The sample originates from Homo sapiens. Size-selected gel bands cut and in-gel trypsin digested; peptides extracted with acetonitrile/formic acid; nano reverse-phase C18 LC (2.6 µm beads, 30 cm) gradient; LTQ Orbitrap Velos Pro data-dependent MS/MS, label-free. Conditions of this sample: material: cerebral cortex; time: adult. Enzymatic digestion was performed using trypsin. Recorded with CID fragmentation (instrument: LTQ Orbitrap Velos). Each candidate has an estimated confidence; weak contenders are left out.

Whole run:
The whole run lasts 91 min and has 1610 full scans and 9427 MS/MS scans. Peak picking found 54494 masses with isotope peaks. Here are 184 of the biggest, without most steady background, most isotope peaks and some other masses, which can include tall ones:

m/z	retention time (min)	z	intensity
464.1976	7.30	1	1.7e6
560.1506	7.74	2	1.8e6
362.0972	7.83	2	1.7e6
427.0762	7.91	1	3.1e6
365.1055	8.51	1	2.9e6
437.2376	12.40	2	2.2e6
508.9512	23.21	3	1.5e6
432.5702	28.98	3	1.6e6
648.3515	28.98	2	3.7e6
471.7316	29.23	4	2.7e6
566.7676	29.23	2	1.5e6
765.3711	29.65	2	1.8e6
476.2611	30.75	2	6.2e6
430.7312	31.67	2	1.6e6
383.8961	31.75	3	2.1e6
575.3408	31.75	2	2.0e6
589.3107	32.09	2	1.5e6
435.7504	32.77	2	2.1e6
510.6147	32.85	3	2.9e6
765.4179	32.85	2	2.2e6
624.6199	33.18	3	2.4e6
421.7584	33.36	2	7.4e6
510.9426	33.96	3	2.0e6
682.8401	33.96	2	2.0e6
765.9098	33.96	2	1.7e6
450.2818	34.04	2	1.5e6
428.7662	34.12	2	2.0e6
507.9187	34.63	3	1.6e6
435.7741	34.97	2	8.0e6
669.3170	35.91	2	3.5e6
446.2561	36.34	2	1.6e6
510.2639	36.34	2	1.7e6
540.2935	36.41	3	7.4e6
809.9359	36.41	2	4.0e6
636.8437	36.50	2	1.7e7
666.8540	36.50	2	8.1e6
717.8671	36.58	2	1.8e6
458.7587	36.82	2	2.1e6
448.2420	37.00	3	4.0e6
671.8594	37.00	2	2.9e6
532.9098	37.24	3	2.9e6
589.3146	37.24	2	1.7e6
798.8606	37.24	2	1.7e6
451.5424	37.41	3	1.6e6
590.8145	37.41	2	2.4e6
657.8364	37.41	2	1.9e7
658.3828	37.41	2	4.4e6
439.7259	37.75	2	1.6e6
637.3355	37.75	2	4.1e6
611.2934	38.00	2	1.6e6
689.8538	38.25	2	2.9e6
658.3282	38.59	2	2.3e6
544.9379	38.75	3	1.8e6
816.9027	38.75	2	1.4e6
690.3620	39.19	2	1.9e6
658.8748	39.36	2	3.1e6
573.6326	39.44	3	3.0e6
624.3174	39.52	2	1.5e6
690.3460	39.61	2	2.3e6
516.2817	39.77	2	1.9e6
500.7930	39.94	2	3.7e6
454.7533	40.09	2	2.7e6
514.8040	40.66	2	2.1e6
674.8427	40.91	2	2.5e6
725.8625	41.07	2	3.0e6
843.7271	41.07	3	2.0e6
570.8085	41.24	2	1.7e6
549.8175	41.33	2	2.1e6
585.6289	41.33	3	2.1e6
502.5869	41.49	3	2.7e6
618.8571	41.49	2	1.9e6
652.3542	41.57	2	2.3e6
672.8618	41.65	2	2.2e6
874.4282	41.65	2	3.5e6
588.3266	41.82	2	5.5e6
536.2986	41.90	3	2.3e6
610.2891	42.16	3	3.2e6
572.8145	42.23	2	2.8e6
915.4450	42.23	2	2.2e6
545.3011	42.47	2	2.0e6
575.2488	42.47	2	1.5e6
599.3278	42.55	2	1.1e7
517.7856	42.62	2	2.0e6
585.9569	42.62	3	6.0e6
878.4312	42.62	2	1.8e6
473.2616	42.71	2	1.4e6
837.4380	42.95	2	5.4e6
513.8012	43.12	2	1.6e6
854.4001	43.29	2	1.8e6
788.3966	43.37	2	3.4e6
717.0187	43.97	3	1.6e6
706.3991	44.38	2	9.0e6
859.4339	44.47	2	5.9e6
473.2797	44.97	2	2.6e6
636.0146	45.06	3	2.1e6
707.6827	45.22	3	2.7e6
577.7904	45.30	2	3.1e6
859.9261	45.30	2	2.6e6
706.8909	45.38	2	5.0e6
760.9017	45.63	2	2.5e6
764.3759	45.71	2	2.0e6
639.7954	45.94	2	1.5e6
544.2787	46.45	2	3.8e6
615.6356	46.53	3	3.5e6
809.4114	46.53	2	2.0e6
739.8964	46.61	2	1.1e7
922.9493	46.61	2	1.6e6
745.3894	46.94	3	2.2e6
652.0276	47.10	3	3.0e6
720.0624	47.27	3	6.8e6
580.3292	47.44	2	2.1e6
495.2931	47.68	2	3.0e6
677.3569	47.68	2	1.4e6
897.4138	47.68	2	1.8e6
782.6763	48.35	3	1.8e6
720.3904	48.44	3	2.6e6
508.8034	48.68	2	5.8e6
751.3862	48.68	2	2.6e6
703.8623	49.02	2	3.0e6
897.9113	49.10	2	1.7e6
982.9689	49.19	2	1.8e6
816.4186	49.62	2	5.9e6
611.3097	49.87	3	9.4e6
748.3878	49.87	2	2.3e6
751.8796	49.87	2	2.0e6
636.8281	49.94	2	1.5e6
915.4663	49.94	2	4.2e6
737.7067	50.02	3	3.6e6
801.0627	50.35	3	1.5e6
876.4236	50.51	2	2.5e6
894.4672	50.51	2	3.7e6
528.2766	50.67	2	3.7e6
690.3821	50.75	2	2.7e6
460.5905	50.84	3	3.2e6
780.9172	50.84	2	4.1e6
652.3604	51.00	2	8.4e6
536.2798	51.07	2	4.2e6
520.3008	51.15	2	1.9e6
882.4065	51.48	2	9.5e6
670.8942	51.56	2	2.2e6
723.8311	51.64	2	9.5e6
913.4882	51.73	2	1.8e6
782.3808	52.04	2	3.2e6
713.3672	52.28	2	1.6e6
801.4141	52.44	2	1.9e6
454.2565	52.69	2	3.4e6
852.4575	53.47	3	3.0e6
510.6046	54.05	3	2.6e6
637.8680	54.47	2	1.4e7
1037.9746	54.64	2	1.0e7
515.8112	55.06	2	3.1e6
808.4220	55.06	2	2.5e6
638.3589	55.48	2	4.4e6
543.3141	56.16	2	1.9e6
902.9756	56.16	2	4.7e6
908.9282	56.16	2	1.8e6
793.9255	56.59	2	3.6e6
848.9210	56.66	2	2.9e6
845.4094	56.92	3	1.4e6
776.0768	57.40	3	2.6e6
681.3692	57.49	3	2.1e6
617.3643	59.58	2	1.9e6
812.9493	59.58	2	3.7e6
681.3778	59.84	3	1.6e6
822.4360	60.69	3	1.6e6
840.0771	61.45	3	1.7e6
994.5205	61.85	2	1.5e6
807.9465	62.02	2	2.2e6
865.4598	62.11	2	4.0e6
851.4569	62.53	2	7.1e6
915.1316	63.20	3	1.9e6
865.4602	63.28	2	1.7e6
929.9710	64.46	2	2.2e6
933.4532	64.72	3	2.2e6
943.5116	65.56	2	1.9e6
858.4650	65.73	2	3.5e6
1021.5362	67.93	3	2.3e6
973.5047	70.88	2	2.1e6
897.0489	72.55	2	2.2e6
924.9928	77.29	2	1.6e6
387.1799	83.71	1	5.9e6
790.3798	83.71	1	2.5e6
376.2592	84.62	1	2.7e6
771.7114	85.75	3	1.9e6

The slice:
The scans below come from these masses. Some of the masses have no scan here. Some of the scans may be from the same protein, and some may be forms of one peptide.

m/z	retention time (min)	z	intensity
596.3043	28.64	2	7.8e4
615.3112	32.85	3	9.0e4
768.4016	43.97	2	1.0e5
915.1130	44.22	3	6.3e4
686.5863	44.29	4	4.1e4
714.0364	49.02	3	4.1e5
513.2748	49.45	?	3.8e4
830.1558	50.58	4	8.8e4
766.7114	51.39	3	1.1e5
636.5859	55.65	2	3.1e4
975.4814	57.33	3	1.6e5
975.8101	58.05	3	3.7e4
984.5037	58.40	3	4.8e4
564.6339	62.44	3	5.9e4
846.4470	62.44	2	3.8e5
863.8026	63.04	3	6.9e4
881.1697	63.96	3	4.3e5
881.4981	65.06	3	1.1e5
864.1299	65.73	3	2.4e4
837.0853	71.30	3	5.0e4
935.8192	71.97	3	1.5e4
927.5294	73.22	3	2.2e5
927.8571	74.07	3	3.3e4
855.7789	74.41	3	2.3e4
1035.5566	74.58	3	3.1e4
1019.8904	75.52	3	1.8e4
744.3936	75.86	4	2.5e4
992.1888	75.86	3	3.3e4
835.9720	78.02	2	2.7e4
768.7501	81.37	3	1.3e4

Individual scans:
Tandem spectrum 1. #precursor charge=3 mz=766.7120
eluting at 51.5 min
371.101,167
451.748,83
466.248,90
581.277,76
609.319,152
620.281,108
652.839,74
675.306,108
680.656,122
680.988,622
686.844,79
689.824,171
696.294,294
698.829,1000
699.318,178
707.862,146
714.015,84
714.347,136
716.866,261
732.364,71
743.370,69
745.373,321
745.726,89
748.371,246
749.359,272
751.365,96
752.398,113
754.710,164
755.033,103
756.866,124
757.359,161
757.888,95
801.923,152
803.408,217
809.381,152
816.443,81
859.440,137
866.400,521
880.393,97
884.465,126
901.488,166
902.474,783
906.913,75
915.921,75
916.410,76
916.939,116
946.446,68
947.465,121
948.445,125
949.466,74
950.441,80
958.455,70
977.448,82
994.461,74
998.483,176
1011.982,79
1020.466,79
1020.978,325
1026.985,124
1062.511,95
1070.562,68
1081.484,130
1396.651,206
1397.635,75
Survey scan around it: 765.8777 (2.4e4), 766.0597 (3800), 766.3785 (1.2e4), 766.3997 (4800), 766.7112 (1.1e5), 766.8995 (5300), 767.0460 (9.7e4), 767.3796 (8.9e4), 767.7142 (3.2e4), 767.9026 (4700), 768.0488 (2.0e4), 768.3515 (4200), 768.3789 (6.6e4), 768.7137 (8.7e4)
Assigned peaks: {"y4+": 466.248, "y5+ +D": 581.277, "y6+ +D": 696.294, "y7+ +L": 809.381, "y8+ +G": 866.400, "y9+ +Q": 994.461, "y10+ +S": 1081.484, "y13+ +PAF": 1396.651, "y13++": 698.829, "y14++ +V": 748.371, "y18++": 958.455, "b6+": 732.364, "b7+ +A": 803.408, "b8+ +V": 902.474, "b8++": 451.748, "b10+ +PA": 1070.562, "b11++ +F": 609.319, "b12++ +S": 652.839, "b13++ +Q": 716.866, "b14++ +G": 745.373, "b15++ +L": 801.923, "b16++ +D": 859.440, "b17++ +D": 916.939, "b18++ +Y": 998.483, "b19++ +G": 1026.985, "b20++ +A": 1062.511, "y9-NH3+": 977.448, "y13-H2O++": 689.824, "y18-H2O++": 949.466, "b6-H2O+": 714.347, "b8-H2O+": 884.465, "b13-H2O++": 707.862}
Peptide candidates:
- Q(+0.98)RPYSVAVPAFSQGLDDYGAR, probability 95%

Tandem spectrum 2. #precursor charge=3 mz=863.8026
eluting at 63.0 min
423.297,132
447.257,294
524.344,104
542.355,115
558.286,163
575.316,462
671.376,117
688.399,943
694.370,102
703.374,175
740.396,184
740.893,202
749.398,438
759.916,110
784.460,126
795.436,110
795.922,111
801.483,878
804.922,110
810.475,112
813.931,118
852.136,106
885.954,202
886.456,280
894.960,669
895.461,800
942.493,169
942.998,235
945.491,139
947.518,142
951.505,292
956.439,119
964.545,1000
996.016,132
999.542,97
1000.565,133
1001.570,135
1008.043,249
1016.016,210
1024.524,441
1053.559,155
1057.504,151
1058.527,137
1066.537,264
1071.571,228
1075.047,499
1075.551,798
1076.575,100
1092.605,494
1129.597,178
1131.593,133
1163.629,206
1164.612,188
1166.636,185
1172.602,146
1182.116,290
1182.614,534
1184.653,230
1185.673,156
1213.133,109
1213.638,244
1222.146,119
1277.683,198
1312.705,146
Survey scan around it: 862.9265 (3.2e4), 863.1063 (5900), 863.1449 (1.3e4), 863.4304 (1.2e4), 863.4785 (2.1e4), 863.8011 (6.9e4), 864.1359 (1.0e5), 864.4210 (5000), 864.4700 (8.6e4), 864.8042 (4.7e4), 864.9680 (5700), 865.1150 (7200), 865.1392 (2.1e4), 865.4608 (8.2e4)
Assigned peaks: {"y4+": 447.257, "y5+ +Q": 575.316, "y6+ +L": 688.399, "y7+ +L": 801.483, "y8+ +Y": 964.545, "y9+ +Q": 1092.605, "y11+ +NA": 1277.683, "y12++ +Q": 703.374, "y13++ +I": 759.916, "y16++ +QDQ": 945.491, "y17++ +T": 996.016, "y18++ +G": 1024.524, "y19++ +T": 1075.047, "y20++ +I": 1131.593, "y21++ +T": 1182.116, "b5+": 542.355, "b10+": 1071.571, "b11+ +I": 1184.653, "b12+ +Q": 1312.705, "y5-NH3+": 558.286, "y6-NH3+": 671.376, "y7-NH3+": 784.460, "y8-NH3+": 947.518, "y12-H2O++": 694.370, "y18-NH3++": 1016.016, "y19-NH3++": 1066.537, "b4-H2O+": 423.297, "b5-H2O+": 524.344, "b8-H2O+": 810.475, "b10-H2O+": 1053.559, "b11-H2O+": 1166.636, "y19++ isotope": 1075.551, "y21++ isotope": 1182.614}
Peptide candidates:
- IITITGTQDQIQNAQYLLQNSVK, probability 99%

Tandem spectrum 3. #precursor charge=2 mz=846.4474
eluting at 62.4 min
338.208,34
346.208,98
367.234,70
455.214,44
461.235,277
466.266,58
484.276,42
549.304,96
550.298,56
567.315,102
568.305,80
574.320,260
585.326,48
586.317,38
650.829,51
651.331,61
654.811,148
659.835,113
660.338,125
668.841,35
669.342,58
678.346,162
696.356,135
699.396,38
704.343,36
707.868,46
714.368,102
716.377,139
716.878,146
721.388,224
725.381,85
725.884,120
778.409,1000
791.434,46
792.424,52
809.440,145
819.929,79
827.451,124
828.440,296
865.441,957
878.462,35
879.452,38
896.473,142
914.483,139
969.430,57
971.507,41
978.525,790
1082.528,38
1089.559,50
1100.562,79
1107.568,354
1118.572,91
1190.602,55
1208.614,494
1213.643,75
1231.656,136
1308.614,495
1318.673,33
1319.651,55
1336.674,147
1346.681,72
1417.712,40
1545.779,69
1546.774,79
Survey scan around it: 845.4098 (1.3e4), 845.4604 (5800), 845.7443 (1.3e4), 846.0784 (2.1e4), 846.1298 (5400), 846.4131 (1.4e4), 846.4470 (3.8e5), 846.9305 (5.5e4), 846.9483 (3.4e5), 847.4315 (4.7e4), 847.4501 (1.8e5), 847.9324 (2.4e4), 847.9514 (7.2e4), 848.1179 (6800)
Assigned peaks: {"y3+ +AQK": 346.208, "y4+ +D": 461.235, "y5+ +L": 574.320, "y6+ +F": 721.388, "y7+ +G": 778.409, "y8+ +S": 865.441, "y9+ +L": 978.525, "y10+ +E": 1107.568, "y11+ +T": 1208.614, "y12+ +Q": 1336.674, "y12++": 668.841, "y13++ +L": 725.381, "b4+": 484.276, "b5+ +T": 585.326, "b6+ +E": 714.368, "b7+ +L": 827.451, "b8+ +S": 914.483, "b9+ +G": 971.507, "b10+ +F": 1118.572, "b11+ +L": 1231.656, "b12+ +D": 1346.681, "b13+ +A": 1417.712, "b14+ +Q": 1545.779, "y10-H2O+": 1089.559, "y11-H2O+": 1190.602, "y12-H2O+": 1318.673, "y12-NH3+": 1319.651, "y12-H2O++": 659.835, "y13-H2O++": 716.377, "b3-H2O+": 338.208, "b4-H2O+": 466.266, "b5-H2O+": 567.315, "b6-H2O+": 696.356, "b7-H2O+": 809.440, "b8-H2O+": 896.473, "b10-H2O+": 1100.562, "b11-H2O+": 1213.643, "y12-H2O++ isotope": 660.338, "y12++ isotope": 669.342, "y13-H2O++ isotope": 716.878, "y13++ isotope": 725.884, "b14+ isotope": 1546.774}
Peptide candidates:
- ELLQTELSGFLDAQK, probability 99%

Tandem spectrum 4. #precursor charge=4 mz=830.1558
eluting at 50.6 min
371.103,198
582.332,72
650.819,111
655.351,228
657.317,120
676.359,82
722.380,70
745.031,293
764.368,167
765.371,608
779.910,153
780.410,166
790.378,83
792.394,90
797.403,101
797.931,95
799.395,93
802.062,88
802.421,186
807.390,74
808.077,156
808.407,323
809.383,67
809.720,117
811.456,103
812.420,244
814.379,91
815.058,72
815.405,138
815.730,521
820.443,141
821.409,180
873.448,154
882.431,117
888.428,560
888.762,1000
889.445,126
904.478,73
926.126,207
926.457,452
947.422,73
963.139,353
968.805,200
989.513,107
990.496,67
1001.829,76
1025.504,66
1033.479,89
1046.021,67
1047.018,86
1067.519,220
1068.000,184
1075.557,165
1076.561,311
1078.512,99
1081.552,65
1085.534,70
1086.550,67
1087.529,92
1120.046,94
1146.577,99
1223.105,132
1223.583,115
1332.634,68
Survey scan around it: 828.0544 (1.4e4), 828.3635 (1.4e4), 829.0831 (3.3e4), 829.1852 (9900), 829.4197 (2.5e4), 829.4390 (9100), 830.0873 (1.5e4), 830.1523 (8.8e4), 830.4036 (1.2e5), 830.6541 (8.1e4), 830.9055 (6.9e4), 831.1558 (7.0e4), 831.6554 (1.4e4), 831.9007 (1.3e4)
Assigned peaks: -
Peptide candidates: unidentified

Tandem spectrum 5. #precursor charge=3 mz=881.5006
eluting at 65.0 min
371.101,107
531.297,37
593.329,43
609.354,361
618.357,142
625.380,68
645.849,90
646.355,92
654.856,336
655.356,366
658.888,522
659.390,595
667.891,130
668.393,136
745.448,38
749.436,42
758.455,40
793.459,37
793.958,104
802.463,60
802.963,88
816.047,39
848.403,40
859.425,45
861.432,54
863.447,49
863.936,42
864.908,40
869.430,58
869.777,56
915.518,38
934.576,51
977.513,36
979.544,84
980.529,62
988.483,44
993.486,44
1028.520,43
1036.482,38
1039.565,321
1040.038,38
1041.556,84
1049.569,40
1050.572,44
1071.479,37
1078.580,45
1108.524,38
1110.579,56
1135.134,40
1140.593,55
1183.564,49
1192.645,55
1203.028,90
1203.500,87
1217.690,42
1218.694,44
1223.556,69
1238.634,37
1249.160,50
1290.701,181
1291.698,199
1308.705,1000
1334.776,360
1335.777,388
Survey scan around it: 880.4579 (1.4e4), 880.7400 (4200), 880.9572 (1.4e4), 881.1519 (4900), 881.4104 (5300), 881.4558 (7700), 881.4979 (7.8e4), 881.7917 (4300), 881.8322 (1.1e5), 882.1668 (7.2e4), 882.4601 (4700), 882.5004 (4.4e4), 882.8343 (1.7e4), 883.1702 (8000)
Assigned peaks: {"y9+": 1039.565, "y12+ +PAT": 1308.705, "y12++": 654.856, "b7+": 625.380, "b10+ +PLV": 934.576, "b13++ +Q(+0.98)AT": 618.357, "b14+ +V": 1334.776, "b14++": 667.891, "b17++ +PAT": 802.463, "b19++ +PE": 915.518, "y12-H2O+": 1290.701, "y12-H2O++": 645.849, "y21-H2O++": 1135.134, "b13-H2O+": 1217.690, "b13-NH3+": 1218.694, "b13-H2O++": 609.354, "b14-H2O++": 658.888, "b17-H2O++": 793.459, "b17-NH3++": 793.958, "y12-H2O++ isotope": 646.355, "y12++ isotope": 655.356, "b14-H2O++ isotope": 659.390, "b14++ isotope": 668.393, "b17++ isotope": 802.963, "y12-H2O+ isotope": 1291.698, "b14+ isotope": 1335.777}
Peptide candidates:
- GVAGALRPLVQ(+0.98)ATVPATPEQ(+0.98)PVLDLK, probability 70%

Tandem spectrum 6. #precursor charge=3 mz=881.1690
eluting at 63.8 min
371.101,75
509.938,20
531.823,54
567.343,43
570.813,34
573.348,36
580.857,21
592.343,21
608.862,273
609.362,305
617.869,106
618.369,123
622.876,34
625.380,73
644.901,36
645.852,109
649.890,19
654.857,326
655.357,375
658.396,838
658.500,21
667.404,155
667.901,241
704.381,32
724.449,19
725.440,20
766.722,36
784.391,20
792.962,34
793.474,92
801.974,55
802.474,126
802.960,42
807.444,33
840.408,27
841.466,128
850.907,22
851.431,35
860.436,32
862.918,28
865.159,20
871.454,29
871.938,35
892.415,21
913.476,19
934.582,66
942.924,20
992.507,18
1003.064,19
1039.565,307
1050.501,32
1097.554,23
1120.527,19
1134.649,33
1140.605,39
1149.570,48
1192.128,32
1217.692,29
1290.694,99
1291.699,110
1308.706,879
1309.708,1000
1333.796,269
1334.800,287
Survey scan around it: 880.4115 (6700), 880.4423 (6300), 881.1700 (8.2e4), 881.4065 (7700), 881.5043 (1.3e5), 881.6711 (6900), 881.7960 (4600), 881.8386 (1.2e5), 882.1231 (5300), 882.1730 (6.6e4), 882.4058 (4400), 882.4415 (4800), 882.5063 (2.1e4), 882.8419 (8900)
Assigned peaks: {"y9+": 1039.565, "y10+ +T": 1140.605, "y10++": 570.813, "y12+ +PA": 1308.706, "y12++": 654.857, "y13++ +V": 704.381, "b7+": 625.380, "b10+ +PLV": 934.582, "b11++ +Q": 531.823, "b12++ +A": 567.343, "b13++ +T": 617.869, "b14+ +V": 1333.796, "b14++": 667.404, "b17++ +PAT": 801.974, "y12-H2O+": 1290.694, "y12-NH3+": 1291.699, "y12-H2O++": 645.852, "y21-H2O++": 1134.649, "b13-NH3+": 1217.692, "b13-H2O++": 608.862, "b13-NH3++": 609.362, "b14-H2O++": 658.396, "b17-H2O++": 792.962, "b13++ isotope": 618.369, "y12++ isotope": 655.357, "b14++ isotope": 667.901, "y12+ isotope": 1309.708, "b14+ isotope": 1334.800}
Peptide candidates:
- GVAGALRPLVQATVPATPEQ(+0.98)PVLDLK, probability 55%

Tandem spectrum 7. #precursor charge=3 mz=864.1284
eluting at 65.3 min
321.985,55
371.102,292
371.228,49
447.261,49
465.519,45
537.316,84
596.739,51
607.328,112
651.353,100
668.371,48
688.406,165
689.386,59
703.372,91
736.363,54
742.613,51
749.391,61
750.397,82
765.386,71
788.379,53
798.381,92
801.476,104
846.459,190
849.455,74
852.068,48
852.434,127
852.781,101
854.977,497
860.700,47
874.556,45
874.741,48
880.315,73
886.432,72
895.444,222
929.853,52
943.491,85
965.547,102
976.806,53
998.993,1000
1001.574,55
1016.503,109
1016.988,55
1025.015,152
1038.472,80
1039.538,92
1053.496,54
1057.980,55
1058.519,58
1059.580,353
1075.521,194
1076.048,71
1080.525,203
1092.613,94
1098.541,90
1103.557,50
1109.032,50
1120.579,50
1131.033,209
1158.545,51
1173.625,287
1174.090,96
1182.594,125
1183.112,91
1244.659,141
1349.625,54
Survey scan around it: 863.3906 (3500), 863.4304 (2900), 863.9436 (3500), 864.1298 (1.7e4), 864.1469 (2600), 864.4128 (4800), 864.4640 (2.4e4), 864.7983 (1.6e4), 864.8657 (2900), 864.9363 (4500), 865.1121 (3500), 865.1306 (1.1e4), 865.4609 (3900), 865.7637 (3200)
Assigned peaks: {"y4+": 447.261, "y6+ +LQ": 688.406, "y7+ +L": 801.476, "y9+ +QY": 1092.613, "y12++ +QNA": 703.372, "y18++": 1025.015, "y19++ +T": 1075.521, "y21++ +TI": 1182.594, "b9+": 943.491, "y18-NH3++": 1016.503, "y21-NH3++": 1174.090}
Peptide candidates:
- IITITGTQDQ(+0.98)IQNAQYLLQNSVK, probability 30%
- IITITGTQDQIQ(+0.98)NAQYLLQNSVK, probability 15%
- IITITGTQ(+0.98)DQIQNAQYLLQNSVK, probability 10%
- IITITGTQDQIQN(+0.98)AQYLLQNSVK, probability 5%

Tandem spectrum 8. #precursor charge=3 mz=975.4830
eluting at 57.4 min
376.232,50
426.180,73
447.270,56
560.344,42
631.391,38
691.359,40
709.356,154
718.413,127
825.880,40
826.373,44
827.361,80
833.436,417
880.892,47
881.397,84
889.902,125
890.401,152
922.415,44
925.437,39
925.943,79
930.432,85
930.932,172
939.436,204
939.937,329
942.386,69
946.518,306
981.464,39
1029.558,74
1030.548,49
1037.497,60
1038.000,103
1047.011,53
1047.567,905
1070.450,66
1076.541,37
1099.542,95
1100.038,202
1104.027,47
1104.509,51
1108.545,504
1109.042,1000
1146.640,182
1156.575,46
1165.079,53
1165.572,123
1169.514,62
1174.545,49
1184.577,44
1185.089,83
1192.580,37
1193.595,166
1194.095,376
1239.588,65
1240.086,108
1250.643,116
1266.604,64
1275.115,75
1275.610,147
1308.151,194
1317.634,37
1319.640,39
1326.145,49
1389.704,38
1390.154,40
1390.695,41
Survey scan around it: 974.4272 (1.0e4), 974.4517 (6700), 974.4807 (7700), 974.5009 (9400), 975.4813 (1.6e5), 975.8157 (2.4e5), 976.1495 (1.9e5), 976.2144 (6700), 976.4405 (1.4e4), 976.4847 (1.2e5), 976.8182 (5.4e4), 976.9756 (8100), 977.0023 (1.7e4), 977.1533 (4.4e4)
Assigned peaks: {"y5+": 560.344, "y7+ +SA": 718.413, "y8+ +D": 833.436, "y9+ +I": 946.518, "y10+ +T": 1047.567, "y11+ +V": 1146.640, "y13+ +DQ": 1389.704, "y20++": 1108.545, "y21++ +L": 1165.079, "y22++ +G": 1193.595, "b6+": 709.356, "b9+ +PNR": 1076.541, "b11+ +DQ": 1319.640, "b14++ +TDD": 825.880, "b15++ +Q": 889.902, "b16++ +V": 939.436, "b19++ +TID": 1104.027, "b22++ +SAL": 1239.588, "b23++ +A": 1275.115, "y10-H2O+": 1029.558, "y10-NH3+": 1030.548, "y20-H2O++": 1099.542, "y20-NH3++": 1100.038, "y21-NH3++": 1156.575, "y22-H2O++": 1184.577, "y22-NH3++": 1185.089, "b10-NH3+": 1174.545, "b15-H2O++": 880.892, "b15-NH3++": 881.397, "b16-H2O++": 930.432, "b16-NH3++": 930.932, "b17-NH3++": 981.464, "b18-H2O++": 1037.497, "b18-NH3++": 1038.000, "b23-NH3++": 1266.604, "b15++ isotope": 890.401, "b16++ isotope": 939.937, "y20++ isotope": 1109.042, "y21++ isotope": 1165.572, "y22++ isotope": 1194.095, "b22++ isotope": 1240.086, "b23++ isotope": 1275.610}
Peptide candidates:
- YFDLGLPNRDQTDDQVTIDSALATQK, probability 99%

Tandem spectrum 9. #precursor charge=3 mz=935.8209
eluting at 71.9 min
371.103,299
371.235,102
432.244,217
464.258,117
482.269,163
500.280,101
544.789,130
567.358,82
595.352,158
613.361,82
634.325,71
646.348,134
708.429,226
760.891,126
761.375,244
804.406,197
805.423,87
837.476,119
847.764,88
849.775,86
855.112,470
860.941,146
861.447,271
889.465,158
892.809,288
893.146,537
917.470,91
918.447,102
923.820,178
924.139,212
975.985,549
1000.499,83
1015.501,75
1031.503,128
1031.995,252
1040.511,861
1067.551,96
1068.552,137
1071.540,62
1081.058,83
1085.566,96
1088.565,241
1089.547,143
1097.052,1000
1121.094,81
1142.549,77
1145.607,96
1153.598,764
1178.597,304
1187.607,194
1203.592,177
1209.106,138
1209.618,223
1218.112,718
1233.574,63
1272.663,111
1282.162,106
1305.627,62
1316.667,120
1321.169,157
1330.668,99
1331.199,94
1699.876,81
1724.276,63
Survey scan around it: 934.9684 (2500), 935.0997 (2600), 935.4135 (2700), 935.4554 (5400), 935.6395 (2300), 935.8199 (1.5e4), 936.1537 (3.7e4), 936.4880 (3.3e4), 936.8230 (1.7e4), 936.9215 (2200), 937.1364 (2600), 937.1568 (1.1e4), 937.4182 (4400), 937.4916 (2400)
Assigned peaks: {"y4+": 432.244, "y6+ +VD": 646.348, "y7+ +D": 761.375, "y8+ +K": 889.465, "y10+ +AQ": 1088.565, "y10++": 544.789, "y11+ +D": 1203.592, "y12+ +L": 1316.667, "y14++ +GF": 760.891, "y15++ +S": 804.406, "y16++ +L": 860.941, "y18++ +TE": 975.985, "y19++ +Q(+0.98)": 1040.511, "y20++ +L": 1097.052, "y21++ +L": 1153.598, "y22++ +E": 1218.112, "y23++ +K": 1282.162, "y23+++": 855.112, "y24+++ +L": 892.809, "b3+ +ELK": 371.235, "b4+ +E": 500.280, "b5+ +L": 613.361, "b9+": 1085.566, "b21++": 1187.607, "b23++ +AV": 1272.663, "y9-NH3+": 1000.499, "y10-NH3+": 1071.540, "y19-H2O++": 1031.503, "y19-NH3++": 1031.995, "y22-H2O++": 1209.106, "y22-NH3++": 1209.618, "b4-H2O+": 482.269, "b5-H2O+": 595.352, "b6-H2O+": 708.429, "b7-H2O+": 837.476, "b9-H2O+": 1067.551, "b9-NH3+": 1068.552, "b15-H2O+": 1699.876, "b20-H2O++": 1121.094, "b21-H2O++": 1178.597, "b24-H2O++": 1321.169, "y16++ isotope": 861.447, "y24+++ isotope": 893.146}
Peptide candidates:
- ELKELLQ(+0.98)TELSGFLDAQKDVDAVDK, probability 99%

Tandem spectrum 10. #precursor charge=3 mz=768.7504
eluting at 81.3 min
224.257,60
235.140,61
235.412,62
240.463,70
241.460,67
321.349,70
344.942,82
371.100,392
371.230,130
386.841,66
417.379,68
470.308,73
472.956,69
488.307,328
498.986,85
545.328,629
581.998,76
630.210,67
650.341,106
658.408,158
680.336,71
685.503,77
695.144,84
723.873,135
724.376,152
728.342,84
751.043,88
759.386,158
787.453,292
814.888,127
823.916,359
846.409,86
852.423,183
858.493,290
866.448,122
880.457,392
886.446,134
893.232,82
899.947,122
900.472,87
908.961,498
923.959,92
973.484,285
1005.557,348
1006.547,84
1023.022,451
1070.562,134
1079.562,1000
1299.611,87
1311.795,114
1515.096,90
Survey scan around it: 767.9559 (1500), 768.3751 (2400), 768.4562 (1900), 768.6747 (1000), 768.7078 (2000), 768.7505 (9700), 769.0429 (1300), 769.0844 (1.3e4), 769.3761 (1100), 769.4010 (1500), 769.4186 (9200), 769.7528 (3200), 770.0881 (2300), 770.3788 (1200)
Assigned peaks: {"y4+": 488.307, "y5+ +G": 545.328, "y6+ +L": 658.408, "y7+ +E": 787.453, "y8+ +A": 858.493, "y9+ +F": 1005.557, "b13++": 650.341, "b14++ +F": 723.873, "b15++ +A": 759.386, "b16++ +E": 823.916, "b17++ +L": 880.457, "b18++ +G": 908.961, "b19++ +E": 973.484, "b20++ +V": 1023.022, "b21++ +I": 1079.562, "b21-H2O++": 1070.562, "int(LLSG)": 371.230, "b14++ isotope": 724.376}
Peptide candidates:
- KESGDVLLSGAEIFAELGEVIK, probability 90%

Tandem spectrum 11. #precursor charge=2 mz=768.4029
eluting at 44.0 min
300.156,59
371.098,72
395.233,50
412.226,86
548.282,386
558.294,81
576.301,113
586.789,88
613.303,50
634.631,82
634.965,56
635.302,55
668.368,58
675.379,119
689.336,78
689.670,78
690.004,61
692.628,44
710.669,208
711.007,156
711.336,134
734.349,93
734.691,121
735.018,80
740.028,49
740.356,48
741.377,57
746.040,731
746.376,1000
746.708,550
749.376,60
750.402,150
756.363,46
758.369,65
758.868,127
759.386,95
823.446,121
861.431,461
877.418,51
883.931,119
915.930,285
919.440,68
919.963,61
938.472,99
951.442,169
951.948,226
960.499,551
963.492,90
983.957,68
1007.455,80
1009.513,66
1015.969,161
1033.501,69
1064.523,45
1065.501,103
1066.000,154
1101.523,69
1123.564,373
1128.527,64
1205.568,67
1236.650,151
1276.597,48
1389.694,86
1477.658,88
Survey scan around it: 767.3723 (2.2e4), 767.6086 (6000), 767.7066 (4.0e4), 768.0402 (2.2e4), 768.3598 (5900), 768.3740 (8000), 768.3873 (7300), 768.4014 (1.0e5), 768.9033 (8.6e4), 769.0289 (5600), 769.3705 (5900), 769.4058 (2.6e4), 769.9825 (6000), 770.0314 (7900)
Assigned peaks: {"y8+": 861.431, "y9+ +V": 960.499, "y10+ +Y": 1123.564, "y11+ +L": 1236.650, "y12++ +V": 668.368, "b3+ +EAV": 300.156, "b5+ +LY": 576.301, "b6+ +V": 675.379, "b8+ +DS": 877.418, "b11+ +QEA": 1205.568, "b12+ +A": 1276.597, "b13+ +L": 1389.694, "b4-H2O+": 395.233, "b5-H2O+": 558.294, "precursor-H2O++": 759.386}
Peptide candidates:
- EAVLYVDSQEAALK, probability 99%

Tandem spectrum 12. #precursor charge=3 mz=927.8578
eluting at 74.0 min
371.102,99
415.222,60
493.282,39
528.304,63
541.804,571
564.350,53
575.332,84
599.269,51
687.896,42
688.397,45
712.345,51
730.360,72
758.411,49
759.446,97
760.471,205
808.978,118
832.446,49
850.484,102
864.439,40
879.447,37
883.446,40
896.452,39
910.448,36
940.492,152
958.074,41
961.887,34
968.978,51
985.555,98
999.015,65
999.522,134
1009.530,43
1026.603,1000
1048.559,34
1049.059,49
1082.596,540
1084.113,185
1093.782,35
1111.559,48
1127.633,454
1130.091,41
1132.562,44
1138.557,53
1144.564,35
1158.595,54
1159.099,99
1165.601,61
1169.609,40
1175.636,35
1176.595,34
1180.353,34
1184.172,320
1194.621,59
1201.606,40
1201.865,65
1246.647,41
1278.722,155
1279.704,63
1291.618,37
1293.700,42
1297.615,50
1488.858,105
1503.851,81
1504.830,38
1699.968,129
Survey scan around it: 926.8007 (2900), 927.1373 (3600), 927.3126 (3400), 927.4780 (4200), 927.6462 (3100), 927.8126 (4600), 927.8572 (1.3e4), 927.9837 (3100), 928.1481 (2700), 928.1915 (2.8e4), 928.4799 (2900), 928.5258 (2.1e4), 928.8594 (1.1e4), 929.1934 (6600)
Assigned peaks: {"y5+": 575.332, "y7+ +LA": 759.446, "y9+ +PE": 985.555, "y9++": 493.282, "y10+ +P": 1082.596, "y10++": 541.804, "y12+ +PV": 1278.722, "y14+ +PL": 1488.858, "y15++ +K": 808.978, "y20++": 1026.603, "y21++ +D": 1084.113, "y22++ +S": 1127.633, "y23++ +I": 1184.172, "b4+": 415.222, "b5+ +I": 528.304, "b7+ +SD": 730.360, "b9+ +PI": 940.492, "b12+ +PGA": 1165.601, "b13+ +K": 1293.700, "b15+ +PL": 1503.851, "b17+ +PV": 1699.968, "b17++": 850.484, "y13-NH3++": 687.896, "b7-H2O+": 712.345, "int(PIPGAK)": 564.350, "y13-NH3++ isotope": 688.397}
Peptide candidates:
- SN(+0.98)LVISDPIPGAKPLPVPPELAPFVGR, probability 85%

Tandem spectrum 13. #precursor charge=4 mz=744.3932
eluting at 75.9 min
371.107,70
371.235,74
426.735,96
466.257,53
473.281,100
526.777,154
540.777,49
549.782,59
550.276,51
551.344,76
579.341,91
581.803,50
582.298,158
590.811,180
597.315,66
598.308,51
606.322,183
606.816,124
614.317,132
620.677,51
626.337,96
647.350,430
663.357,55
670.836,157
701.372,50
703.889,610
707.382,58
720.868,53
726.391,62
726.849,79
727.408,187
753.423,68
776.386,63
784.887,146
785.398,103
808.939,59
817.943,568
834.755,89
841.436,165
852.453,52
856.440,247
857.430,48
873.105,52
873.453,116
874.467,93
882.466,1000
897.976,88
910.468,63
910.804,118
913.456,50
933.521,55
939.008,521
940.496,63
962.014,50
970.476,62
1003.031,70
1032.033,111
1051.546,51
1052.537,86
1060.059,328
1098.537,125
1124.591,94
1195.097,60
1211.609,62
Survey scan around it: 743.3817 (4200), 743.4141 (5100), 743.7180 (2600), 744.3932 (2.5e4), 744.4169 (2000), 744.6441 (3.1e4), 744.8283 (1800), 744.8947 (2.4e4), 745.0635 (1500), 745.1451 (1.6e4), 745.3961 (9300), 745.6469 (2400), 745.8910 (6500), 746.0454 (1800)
Assigned peaks: {"y4+": 473.281, "y7+ +HEL": 852.453, "y7++": 426.735, "y9+ +AE": 1052.537, "y9++": 526.777, "y10++ +Q": 590.811, "y11++ +L": 647.350, "y12++ +I": 703.889, "y13++ +V": 753.423, "y14++ +E": 817.943, "y15++ +E": 882.466, "y16++ +L": 939.008, "y16+++": 626.337, "y17++ +Q": 1003.031, "y19++ +GG": 1060.059, "y20++ +Q(+0.98)": 1124.591, "b3+ +KLE": 371.235, "b5+ +DQ": 614.317, "b6+ +L": 727.408, "b7+ +Q(+0.98)": 856.440, "b8+ +G": 913.456, "b9+ +G": 970.476, "b10+ +Q": 1098.537, "b10++": 549.782, "b11+ +L": 1211.609, "b11++": 606.322, "b12++ +E": 670.836, "b14++ +EV": 784.887, "b15++ +I": 841.436, "b16++ +L": 897.976, "b17++ +Q": 962.014, "b21++": 1195.097, "b22+++ +L": 834.755, "b24+++ +NL": 910.468, "y10-H2O++": 581.803, "y10-NH3++": 582.298, "y14-H2O++": 808.939, "y15-H2O++": 873.453, "y19-NH3++": 1051.546, "b10-H2O++": 540.777, "b11-H2O++": 597.315, "b13-NH3++": 726.849, "b14-NH3++": 776.386, "b24+++ isotope": 910.804}
Peptide candidates:
- KLEDQLQ(+0.98)GGQLEEVILQAEHELNLAR, probability 98%

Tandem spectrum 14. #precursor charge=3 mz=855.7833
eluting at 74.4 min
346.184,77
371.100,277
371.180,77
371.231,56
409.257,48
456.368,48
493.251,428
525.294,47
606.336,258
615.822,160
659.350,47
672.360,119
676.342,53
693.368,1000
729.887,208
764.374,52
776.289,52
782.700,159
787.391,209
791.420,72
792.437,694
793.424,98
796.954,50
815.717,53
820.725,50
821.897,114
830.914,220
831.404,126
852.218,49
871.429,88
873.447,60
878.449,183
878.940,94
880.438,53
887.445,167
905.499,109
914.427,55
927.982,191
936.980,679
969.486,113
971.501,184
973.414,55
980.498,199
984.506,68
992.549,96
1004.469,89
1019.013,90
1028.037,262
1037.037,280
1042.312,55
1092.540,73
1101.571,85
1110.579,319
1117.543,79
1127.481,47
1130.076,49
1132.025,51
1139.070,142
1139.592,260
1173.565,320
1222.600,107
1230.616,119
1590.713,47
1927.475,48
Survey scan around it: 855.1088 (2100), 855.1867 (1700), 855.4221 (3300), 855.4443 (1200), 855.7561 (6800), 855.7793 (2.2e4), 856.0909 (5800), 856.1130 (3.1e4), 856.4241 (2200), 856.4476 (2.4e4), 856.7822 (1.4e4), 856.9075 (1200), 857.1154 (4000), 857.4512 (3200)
Assigned peaks: {"y3+ +GNR": 346.184, "y4+ +F": 493.251, "y5+ +I": 606.336, "y6+ +S": 693.368, "y7+ +V": 792.437, "y9+ +SL": 992.549, "y11+ +DD": 1222.600, "b7+": 659.350, "b10+ +ETD": 1004.469, "b11+ +L": 1117.543, "b12+ +L": 1230.616, "b12++": 615.822, "b13++ +L": 672.360, "b14++ +D": 729.887, "b15++ +D": 787.391, "b16++ +S": 830.914, "b17++ +L": 887.445, "b18++ +V": 936.980, "b19++ +S": 980.498, "b20++ +I": 1037.037, "b21++ +F": 1110.579, "b22++ +G": 1139.070, "y6-NH3+": 676.342, "b9-H2O+": 871.429, "b16-H2O++": 821.897, "b17-H2O++": 878.449, "b17-NH3++": 878.940, "b18-H2O++": 927.982, "b19-H2O++": 971.501, "b20-H2O++": 1028.037, "b21-H2O++": 1101.571, "b22-H2O++": 1130.076}
Peptide candidates:
- PTGAFGKETDLLLDDSLVSIFGNR, probability 99%

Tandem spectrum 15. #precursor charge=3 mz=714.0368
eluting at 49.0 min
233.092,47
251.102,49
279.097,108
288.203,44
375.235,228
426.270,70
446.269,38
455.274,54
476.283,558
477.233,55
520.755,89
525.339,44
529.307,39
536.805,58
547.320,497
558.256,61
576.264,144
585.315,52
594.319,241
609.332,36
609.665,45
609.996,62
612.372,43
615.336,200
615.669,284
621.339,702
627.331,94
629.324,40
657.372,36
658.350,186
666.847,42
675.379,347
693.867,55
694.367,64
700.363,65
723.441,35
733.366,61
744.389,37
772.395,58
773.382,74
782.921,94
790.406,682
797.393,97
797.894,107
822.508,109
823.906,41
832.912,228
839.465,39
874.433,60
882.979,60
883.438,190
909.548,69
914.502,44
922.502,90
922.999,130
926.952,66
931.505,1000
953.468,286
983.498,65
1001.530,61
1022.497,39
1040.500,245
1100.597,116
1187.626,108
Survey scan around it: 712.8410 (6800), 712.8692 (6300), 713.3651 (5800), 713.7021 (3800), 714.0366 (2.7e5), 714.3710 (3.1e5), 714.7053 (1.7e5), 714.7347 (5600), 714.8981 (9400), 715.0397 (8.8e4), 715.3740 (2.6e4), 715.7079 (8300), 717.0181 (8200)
Assigned peaks: {"y2+ +LR": 288.203, "y3+ +S": 375.235, "y4+ +T": 476.283, "y5+ +A": 547.320, "y6+ +Q": 675.379, "y7+ +D": 790.406, "y8+ +Y": 953.468, "y9+ +S": 1040.500, "y9++": 520.755, "y14++": 782.921, "y15++ +L": 839.465, "y16++ +S": 882.979, "y17++ +P": 931.505, "y17+++": 621.339, "b2+ +YD": 279.097, "b5+ +PSL": 576.264, "b8+ +KPL": 914.502, "b9+ +S": 1001.530, "b10+ +V": 1100.597, "b11+ +S": 1187.626, "b11++": 594.319, "b13++ +YD": 733.366, "b14++ +Q": 797.393, "b15++ +A": 832.912, "b16++ +T": 883.438, "b17++ +S": 926.952, "b18++ +L": 983.498, "y5-H2O+": 529.307, "y6-H2O+": 657.372, "y6-NH3+": 658.350, "y7-H2O+": 772.395, "y7-NH3+": 773.382, "y9-H2O+": 1022.497, "y17-H2O++": 922.502, "y17-NH3++": 922.999, "b5-H2O+": 558.256, "b11-H2O++": 585.315, "b12-H2O++": 666.847, "b15-H2O++": 823.906, "b16-H2O++": 874.433, "a2+": 251.102, "int(PSLK)": 426.270, "b14++ isotope": 797.894}
Peptide candidates:
- YDPSLKPLSVSYDQATSLR, probability 99%

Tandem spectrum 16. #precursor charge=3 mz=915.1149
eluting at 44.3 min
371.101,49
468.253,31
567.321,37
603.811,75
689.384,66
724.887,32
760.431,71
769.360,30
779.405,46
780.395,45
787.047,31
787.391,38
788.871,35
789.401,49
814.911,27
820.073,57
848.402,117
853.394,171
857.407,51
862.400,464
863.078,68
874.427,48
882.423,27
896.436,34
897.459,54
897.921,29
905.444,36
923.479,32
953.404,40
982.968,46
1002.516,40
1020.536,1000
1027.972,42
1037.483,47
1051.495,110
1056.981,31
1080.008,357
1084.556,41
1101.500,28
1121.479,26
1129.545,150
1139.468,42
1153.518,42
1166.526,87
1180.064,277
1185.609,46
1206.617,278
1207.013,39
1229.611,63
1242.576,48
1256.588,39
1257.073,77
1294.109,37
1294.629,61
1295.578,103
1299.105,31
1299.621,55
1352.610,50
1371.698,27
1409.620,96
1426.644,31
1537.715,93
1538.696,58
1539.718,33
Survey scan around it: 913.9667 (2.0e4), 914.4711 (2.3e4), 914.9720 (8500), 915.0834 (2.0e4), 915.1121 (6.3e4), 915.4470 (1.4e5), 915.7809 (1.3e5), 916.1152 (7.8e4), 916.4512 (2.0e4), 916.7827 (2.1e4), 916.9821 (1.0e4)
Assigned peaks: {"y7+": 689.384, "y9+ +YA": 923.479, "y10+ +P": 1020.536, "y11+ +W": 1206.617, "y11++": 603.811, "y14++ +GGK": 724.887, "y15++ +E": 789.401, "y18++ +EQ(+0.98)E": 982.968, "y19++ +H": 1051.495, "y20++ +G": 1080.008, "y21++ +V": 1129.545, "y22++ +T": 1180.064, "y23++ +V": 1229.611, "y23+++": 820.073, "y24++ +E": 1294.109, "y24+++": 863.078, "b8+": 779.405, "b10+ +EQ(+0.98)": 1037.483, "b11+ +E": 1166.526, "b12+ +E": 1295.578, "b13+ +G": 1352.610, "b14+ +G": 1409.620, "b15+ +K": 1537.715, "b15++": 769.360, "b16++ +W": 862.400, "b19++ +PYA": 1027.972, "b24++": 1242.576, "b25++ +I": 1299.105, "y10-H2O+": 1002.516, "y15-H2O++": 780.395, "b6-H2O+": 567.321, "b16-H2O++": 853.394}
Peptide candidates:
- GVEVTVGHEQ(+0.98)EEGGKWPYAGTAEAIK, probability 95%

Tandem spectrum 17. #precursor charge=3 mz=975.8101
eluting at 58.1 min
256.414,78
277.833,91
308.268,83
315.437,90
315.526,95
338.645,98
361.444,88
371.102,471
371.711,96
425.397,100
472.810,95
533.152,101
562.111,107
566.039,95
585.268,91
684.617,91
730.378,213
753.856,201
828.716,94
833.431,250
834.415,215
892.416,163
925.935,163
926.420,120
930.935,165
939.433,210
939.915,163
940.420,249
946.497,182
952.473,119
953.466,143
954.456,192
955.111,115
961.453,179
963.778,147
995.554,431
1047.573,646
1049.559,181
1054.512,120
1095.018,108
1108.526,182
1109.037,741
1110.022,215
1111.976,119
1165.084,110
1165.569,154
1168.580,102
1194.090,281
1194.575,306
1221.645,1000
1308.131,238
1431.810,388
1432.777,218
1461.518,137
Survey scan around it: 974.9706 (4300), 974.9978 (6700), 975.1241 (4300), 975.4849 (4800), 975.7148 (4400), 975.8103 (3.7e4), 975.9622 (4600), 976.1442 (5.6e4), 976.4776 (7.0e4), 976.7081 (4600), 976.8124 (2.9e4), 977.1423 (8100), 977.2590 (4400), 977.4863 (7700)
Assigned peaks: {"y8+": 833.431, "y9+ +I": 946.497, "y10+ +T": 1047.573, "y20++": 1109.037, "y21++ +L": 1165.569, "y22++ +G": 1194.090, "y24++ +DL": 1308.131, "b16++": 939.915, "b16-H2O++": 930.935, "b16++ isotope": 940.420}
Peptide candidates:
- YFDLGLPN(+0.98)RDQTDDQVTIDSALATQK, probability 20%
- YFDLGLPNRDQ(+0.98)TDDQVTIDSALATQK, probability 15%
- YFDLGLPNRDQTDDQ(+0.98)VTIDSALATQK, probability 15%

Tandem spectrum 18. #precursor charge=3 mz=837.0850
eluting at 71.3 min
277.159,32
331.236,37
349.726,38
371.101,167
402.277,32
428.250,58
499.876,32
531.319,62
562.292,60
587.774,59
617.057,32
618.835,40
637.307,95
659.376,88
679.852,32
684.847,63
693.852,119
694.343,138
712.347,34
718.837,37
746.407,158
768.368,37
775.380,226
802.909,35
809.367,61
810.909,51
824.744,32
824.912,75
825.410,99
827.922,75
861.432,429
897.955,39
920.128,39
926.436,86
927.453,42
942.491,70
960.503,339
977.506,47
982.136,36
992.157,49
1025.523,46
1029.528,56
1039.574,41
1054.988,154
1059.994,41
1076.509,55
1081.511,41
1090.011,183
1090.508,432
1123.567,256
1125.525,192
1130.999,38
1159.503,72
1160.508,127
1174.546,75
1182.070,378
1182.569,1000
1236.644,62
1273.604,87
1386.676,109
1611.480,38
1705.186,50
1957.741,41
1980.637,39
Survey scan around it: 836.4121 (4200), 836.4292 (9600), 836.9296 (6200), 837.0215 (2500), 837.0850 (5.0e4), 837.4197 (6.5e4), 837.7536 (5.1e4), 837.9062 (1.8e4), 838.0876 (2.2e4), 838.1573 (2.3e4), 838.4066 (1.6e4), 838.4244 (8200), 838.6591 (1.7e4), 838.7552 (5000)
Against scan 11, the neutral mass is about 973.44 Da heavier. Recurring here: scan 11's y8+, y9+, y10+ and y11+. Moved by the same mass: that scan's b3+ to 1273.604 (b11+ here).
Assigned peaks: {"y3+ +ALK": 331.236, "y4+ +A": 402.277, "y5+ +E": 531.319, "y6+ +Q": 659.376, "y7+ +S": 746.407, "y8+ +D": 861.432, "y9+ +V": 960.503, "y10+ +Y": 1123.567, "y10++": 562.292, "y11+ +L": 1236.644, "y11++": 618.835, "y16++": 897.955, "b10+": 1174.546, "b10++": 587.774, "b11+ +V": 1273.604, "b11++": 637.307, "b12+ +L": 1386.676, "b12++": 693.852, "b13++ +Y": 775.380, "b14++ +V": 824.912, "b19++": 1090.011, "b20++ +A": 1125.525, "b21++ +L": 1182.070, "y9-H2O+": 942.491, "b12-H2O++": 684.847, "b19-NH3++": 1081.511, "int(KEAV)": 428.250, "b14++ isotope": 825.410, "b19++ isotope": 1090.508, "b21++ isotope": 1182.569}
Peptide candidates:
- ELDDELMKEAVLYVDSQEAALK, probability 99%

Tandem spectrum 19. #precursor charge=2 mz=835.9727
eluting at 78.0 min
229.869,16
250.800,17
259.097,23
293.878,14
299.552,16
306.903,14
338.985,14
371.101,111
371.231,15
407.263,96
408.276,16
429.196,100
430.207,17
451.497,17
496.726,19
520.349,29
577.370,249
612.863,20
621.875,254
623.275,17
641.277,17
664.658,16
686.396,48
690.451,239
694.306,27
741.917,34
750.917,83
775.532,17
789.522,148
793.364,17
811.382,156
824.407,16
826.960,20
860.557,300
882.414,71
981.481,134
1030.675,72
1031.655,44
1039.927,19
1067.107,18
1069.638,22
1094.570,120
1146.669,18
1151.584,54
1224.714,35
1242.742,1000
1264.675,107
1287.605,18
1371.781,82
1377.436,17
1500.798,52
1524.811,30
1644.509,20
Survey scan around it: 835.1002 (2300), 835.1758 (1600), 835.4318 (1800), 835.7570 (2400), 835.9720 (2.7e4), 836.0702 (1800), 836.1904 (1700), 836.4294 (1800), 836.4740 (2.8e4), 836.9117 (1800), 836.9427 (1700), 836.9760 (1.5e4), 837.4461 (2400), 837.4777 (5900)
Assigned peaks: {"y3+ +FLK": 407.263, "y4+ +I": 520.349, "y5+ +G": 577.370, "y6+ +L": 690.451, "y7+ +V": 789.522, "y8+ +A": 860.557, "y12+": 1242.742, "y12++": 621.875, "y13+ +Q(+0.98)": 1371.781, "y13++": 686.396, "y14++ +Q(+0.98)": 750.917, "b4+": 429.196, "b6+ +PD": 641.277, "b8+ +GL": 811.382, "b9+ +A": 882.414, "b10+ +V": 981.481, "b11+ +L": 1094.570, "b12+ +G": 1151.584, "b13+ +I": 1264.675, "y14-H2O++": 741.917, "b8-H2O+": 793.364, "precursor-H2O++": 826.960}
Peptide candidates:
- AVQ(+0.98)Q(+0.98)PDGLAVLGIFLK, probability 99%

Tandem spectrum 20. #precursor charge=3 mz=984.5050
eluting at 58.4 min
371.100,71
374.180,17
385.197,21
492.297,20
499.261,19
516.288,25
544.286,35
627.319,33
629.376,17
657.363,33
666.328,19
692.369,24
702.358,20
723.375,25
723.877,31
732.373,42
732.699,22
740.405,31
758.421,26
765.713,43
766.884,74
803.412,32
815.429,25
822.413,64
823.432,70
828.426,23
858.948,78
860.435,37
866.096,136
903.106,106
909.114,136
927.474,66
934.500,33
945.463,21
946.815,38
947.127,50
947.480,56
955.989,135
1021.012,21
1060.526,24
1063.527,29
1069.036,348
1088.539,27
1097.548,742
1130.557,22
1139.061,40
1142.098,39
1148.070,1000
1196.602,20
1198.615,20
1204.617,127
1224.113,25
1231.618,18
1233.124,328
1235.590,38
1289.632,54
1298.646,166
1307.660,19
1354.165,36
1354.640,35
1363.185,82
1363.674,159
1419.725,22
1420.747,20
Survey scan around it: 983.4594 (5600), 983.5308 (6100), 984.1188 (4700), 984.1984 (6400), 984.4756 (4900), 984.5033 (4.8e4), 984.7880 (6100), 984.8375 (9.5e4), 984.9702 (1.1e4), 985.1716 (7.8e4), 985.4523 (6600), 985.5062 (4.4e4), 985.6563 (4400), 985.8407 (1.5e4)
Assigned peaks: {"y4+": 492.297, "y6+ +AE": 692.369, "y8+ +LE": 934.500, "y9+ +E": 1063.527, "y11+ +PE": 1289.632, "y12++ +R": 723.375, "y13++ +S": 766.884, "y14++ +L": 823.432, "y15++ +A": 858.948, "y16++ +H": 927.474, "y17++ +G": 955.989, "y19++ +PE": 1069.036, "y20++ +G": 1097.548, "y21++ +T": 1148.070, "y22++ +I": 1204.617, "y23++ +G": 1233.124, "y24++ +M": 1298.646, "y24+++": 866.096, "y25++ +E": 1363.185, "y25+++": 909.114, "b5+": 544.286, "b6+ +I": 657.363, "b7+ +T": 758.421, "b8+ +G": 815.429, "b12+": 1235.590, "b14+ +AL": 1419.725, "b21++": 1130.557, "y7-H2O+": 803.412, "y17-NH3++": 947.480, "y19-NH3++": 1060.526, "y20-H2O++": 1088.539, "y21-H2O++": 1139.061, "y23-H2O++": 1224.113, "y25-H2O++": 1354.165, "y25-NH3++": 1354.640, "b7-H2O+": 740.405, "a5+": 516.288, "y12++ isotope": 723.877}
Peptide candidates:
- ILEMGITGPEGHALSRPEELEAEAVFR, probability 99%

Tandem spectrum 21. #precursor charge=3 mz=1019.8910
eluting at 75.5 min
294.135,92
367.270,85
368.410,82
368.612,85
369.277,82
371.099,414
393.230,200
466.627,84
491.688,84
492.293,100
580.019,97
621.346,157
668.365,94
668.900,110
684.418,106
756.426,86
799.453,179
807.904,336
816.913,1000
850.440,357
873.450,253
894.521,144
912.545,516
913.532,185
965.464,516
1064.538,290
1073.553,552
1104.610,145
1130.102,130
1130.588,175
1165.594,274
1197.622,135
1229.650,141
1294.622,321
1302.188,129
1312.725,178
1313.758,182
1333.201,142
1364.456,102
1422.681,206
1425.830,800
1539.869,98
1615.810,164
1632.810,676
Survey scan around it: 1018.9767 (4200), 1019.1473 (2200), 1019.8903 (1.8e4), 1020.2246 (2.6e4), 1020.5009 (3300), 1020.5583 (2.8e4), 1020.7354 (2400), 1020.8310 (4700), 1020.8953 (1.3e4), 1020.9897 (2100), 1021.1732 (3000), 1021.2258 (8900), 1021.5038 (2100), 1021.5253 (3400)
Assigned peaks: {"y3+ +AFR": 393.230, "y4+ +V": 492.293, "y7+ +TQE": 850.440, "y8+ +D": 965.464, "y9+ +V": 1064.538, "y10+ +T": 1165.594, "y11+ +E": 1294.622, "y12+ +Q": 1422.681, "y14+ +PI": 1632.810, "y14++": 816.913, "y15++ +I": 873.450, "y19++": 1073.553, "y20++ +L": 1130.102, "y23++ +KDT": 1302.188, "b7+": 799.453, "b8+ +L": 912.545, "b13+": 1425.830, "b20++": 1104.610, "b24++": 1333.201, "y14-NH3+": 1615.810, "y14-H2O++": 807.904, "b8-H2O+": 894.521}
Peptide candidates:
- LIDIKDTLPVGFIPIQETVDTQEVAFR, probability 99%

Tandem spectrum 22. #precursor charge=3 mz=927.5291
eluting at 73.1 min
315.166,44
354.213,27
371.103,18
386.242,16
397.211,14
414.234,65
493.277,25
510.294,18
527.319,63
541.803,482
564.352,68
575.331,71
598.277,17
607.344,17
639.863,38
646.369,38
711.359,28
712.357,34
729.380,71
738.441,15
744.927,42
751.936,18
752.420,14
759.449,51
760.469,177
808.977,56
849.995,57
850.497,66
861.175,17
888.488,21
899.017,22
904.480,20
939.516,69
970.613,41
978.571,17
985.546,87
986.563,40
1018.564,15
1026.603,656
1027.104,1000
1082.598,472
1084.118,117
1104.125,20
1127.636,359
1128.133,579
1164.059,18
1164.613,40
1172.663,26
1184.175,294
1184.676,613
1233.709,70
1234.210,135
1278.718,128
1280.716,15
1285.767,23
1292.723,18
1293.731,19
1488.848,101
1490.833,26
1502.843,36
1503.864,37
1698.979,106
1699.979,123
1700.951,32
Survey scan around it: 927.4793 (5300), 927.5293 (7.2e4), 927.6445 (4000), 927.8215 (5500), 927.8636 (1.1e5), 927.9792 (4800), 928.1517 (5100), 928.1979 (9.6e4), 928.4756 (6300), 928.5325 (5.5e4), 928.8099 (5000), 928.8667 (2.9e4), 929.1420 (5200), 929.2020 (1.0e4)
Relative to scan 12, the neutral mass is about 0.99 Da lighter. Recurring here: scan 12's y10++, y12+, y14+, y15++, y20++, y21++, y22++ and y23++. Moved by the same mass: scan 12's b4+ to 414.234, b5+ to 527.319, b7+ to 729.380, b9+ to 939.516, b12+ to 1164.613.
Assigned peaks: {"y5+": 575.331, "y6+ +A": 646.369, "y7+ +L": 759.449, "y8+ +E": 888.488, "y9+ +P": 985.546, "y9++": 493.277, "y10+ +P": 1082.598, "y10++": 541.803, "y12+ +PV": 1278.718, "y12++": 639.863, "y14+ +PL": 1488.848, "y14++": 744.927, "y15++ +K": 808.977, "y20++": 1026.603, "y21++ +D": 1084.118, "y22++ +S": 1127.636, "y23++ +I": 1184.175, "y24++ +V": 1233.709, "b3+ +SNL": 315.166, "b4+ +V": 414.234, "b5+ +I": 527.319, "b7+ +SD": 729.380, "b9+ +PI": 939.516, "b12+ +PGA": 1164.613, "b13+ +K": 1292.723, "b15+ +PL": 1502.843, "b15++": 751.936, "b17+ +PV": 1698.979, "b17++": 849.995, "b4-NH3+": 397.211, "b5-NH3+": 510.294, "b7-H2O+": 711.359, "b7-NH3+": 712.357, "b10-H2O+": 1018.564, "a4+": 386.242, "int(PGAK)": 354.213, "int(PIPGAK)": 564.352, "b17++ isotope": 850.497, "y20++ isotope": 1027.104, "y22++ isotope": 1128.133, "y23++ isotope": 1184.676, "y24++ isotope": 1234.210, "b13+ isotope": 1293.731, "b17+ isotope": 1699.979}
Peptide candidates:
- SNLVISDPIPGAKPLPVPPELAPFVGR, probability 99%

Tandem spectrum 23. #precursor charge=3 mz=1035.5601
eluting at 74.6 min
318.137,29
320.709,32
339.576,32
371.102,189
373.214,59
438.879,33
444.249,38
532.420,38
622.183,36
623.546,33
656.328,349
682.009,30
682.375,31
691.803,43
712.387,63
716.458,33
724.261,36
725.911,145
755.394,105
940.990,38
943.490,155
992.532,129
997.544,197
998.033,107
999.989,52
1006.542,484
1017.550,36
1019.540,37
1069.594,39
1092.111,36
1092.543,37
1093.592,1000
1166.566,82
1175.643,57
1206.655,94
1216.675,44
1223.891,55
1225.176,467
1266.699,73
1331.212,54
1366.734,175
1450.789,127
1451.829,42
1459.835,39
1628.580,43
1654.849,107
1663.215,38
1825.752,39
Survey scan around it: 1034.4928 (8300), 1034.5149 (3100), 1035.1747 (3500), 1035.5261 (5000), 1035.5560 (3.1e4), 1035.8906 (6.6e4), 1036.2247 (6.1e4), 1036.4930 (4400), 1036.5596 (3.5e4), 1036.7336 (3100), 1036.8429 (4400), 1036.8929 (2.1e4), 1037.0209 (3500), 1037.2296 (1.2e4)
Assigned peaks: {"y3+ +PEK": 373.214, "y4+ +A": 444.249, "y6+ +PD": 656.328, "y7+ +V": 755.394, "y10+ +PLQ": 1093.592, "y13+ +PFI": 1450.789, "y13++": 725.911, "b10+": 943.490, "b13+ +PLL": 1266.699, "b17+": 1654.849, "b20++ +PFI": 1006.542, "b23++ +PLQ": 1175.643, "b24++ +V": 1225.176, "b26++ +PD": 1331.212, "b27++ +A": 1366.734, "b19-H2O++": 940.990, "b20-H2O++": 997.544, "b20-NH3++": 998.033, "b24-NH3++": 1216.675}
Peptide candidates:
- KGGQTVDSGLPLLSVSDPFIPLQVPDAPEK, probability 90%

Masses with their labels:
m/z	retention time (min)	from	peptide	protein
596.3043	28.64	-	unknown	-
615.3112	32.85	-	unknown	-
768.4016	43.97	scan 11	EAVLYVDSQEAALK	CRYM
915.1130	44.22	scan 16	GVEVTVGHEQ(+0.98)EEGGKWPYAGTAEAIK	GATD3
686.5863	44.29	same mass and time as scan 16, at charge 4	GVEVTVGHEQ(+0.98)EEGGKWPYAGTAEAIK	GATD3
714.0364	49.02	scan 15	YDPSLKPLSVSYDQATSLR	CA2
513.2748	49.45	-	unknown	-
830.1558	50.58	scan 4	unknown	-
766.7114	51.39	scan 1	Q(+0.98)RPYSVAVPAFSQGLDDYGAR	BAIAP2
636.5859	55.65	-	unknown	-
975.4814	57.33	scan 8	YFDLGLPNRDQTDDQVTIDSALATQK	IDH2
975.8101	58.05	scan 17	YFDLGLPN(+0.98)RDQTDDQVTIDSALATQK (only a guess)	IDH2, if the peptide is right
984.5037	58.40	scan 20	ILEMGITGPEGHALSRPEELEAEAVFR	CRMP1
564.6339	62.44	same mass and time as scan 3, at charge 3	ELLQTELSGFLDAQK	S100A1
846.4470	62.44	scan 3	ELLQTELSGFLDAQK	S100A1
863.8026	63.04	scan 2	IITITGTQDQIQNAQYLLQNSVK	HNRNPK
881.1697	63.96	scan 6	GVAGALRPLVQATVPATPEQ(+0.98)PVLDLK (uncertain)	UQCRFS1 (or a close relative), if the peptide is right
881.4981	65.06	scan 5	GVAGALRPLVQ(+0.98)ATVPATPEQ(+0.98)PVLDLK (uncertain)	UQCRFS1 (or a close relative), if the peptide is right
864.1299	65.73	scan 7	IITITGTQDQ(+0.98)IQNAQYLLQNSVK (only a guess)	HNRNPK, if the peptide is right
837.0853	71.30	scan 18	ELDDELMKEAVLYVDSQEAALK	CRYM
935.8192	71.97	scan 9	ELKELLQ(+0.98)TELSGFLDAQKDVDAVDK	S100A1
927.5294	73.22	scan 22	SNLVISDPIPGAKPLPVPPELAPFVGR	BAIAP2
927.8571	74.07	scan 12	SN(+0.98)LVISDPIPGAKPLPVPPELAPFVGR	BAIAP2
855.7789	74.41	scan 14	PTGAFGKETDLLLDDSLVSIFGNR	PRDX5
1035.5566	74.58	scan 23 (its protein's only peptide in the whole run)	KGGQTVDSGLPLLSVSDPFIPLQVPDAPEK	AAK1 (rests on one peptide)
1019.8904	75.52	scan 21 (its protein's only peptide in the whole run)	LIDIKDTLPVGFIPIQETVDTQEVAFR	MVB12B (rests on one peptide)
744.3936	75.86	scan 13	KLEDQLQ(+0.98)GGQLEEVILQAEHELNLAR	NDUFA5
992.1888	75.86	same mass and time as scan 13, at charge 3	KLEDQLQ(+0.98)GGQLEEVILQAEHELNLAR	NDUFA5
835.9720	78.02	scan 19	AVQ(+0.98)Q(+0.98)PDGLAVLGIFLK	CA2
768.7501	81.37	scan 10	KESGDVLLSGAEIFAELGEVIK	CRYM

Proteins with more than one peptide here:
- Scans 1, 12 and 22: 2 peptides of BAR/IMD domain-containing adapter protein 2 (BAIAP2, Q9UQB8). These scans cover residues 263-289 and 488-508 of its 552 residues.
- Scans 3 and 9: 2 peptides of Protein S100-A1 (S100A1, P23297). These scans cover residues 33-57 of its 94 residues.
- Scans 10, 11 and 18: 3 peptides of Ketimine reductase mu-crystallin (CRYM, Q14894). These scans cover residues 235-277 of its 314 residues.
- Scans 15 and 19: 2 peptides of Carbonic anhydrase 2 (CA2, P00918). These scans cover residues 40-58 and 133-148 of its 260 residues.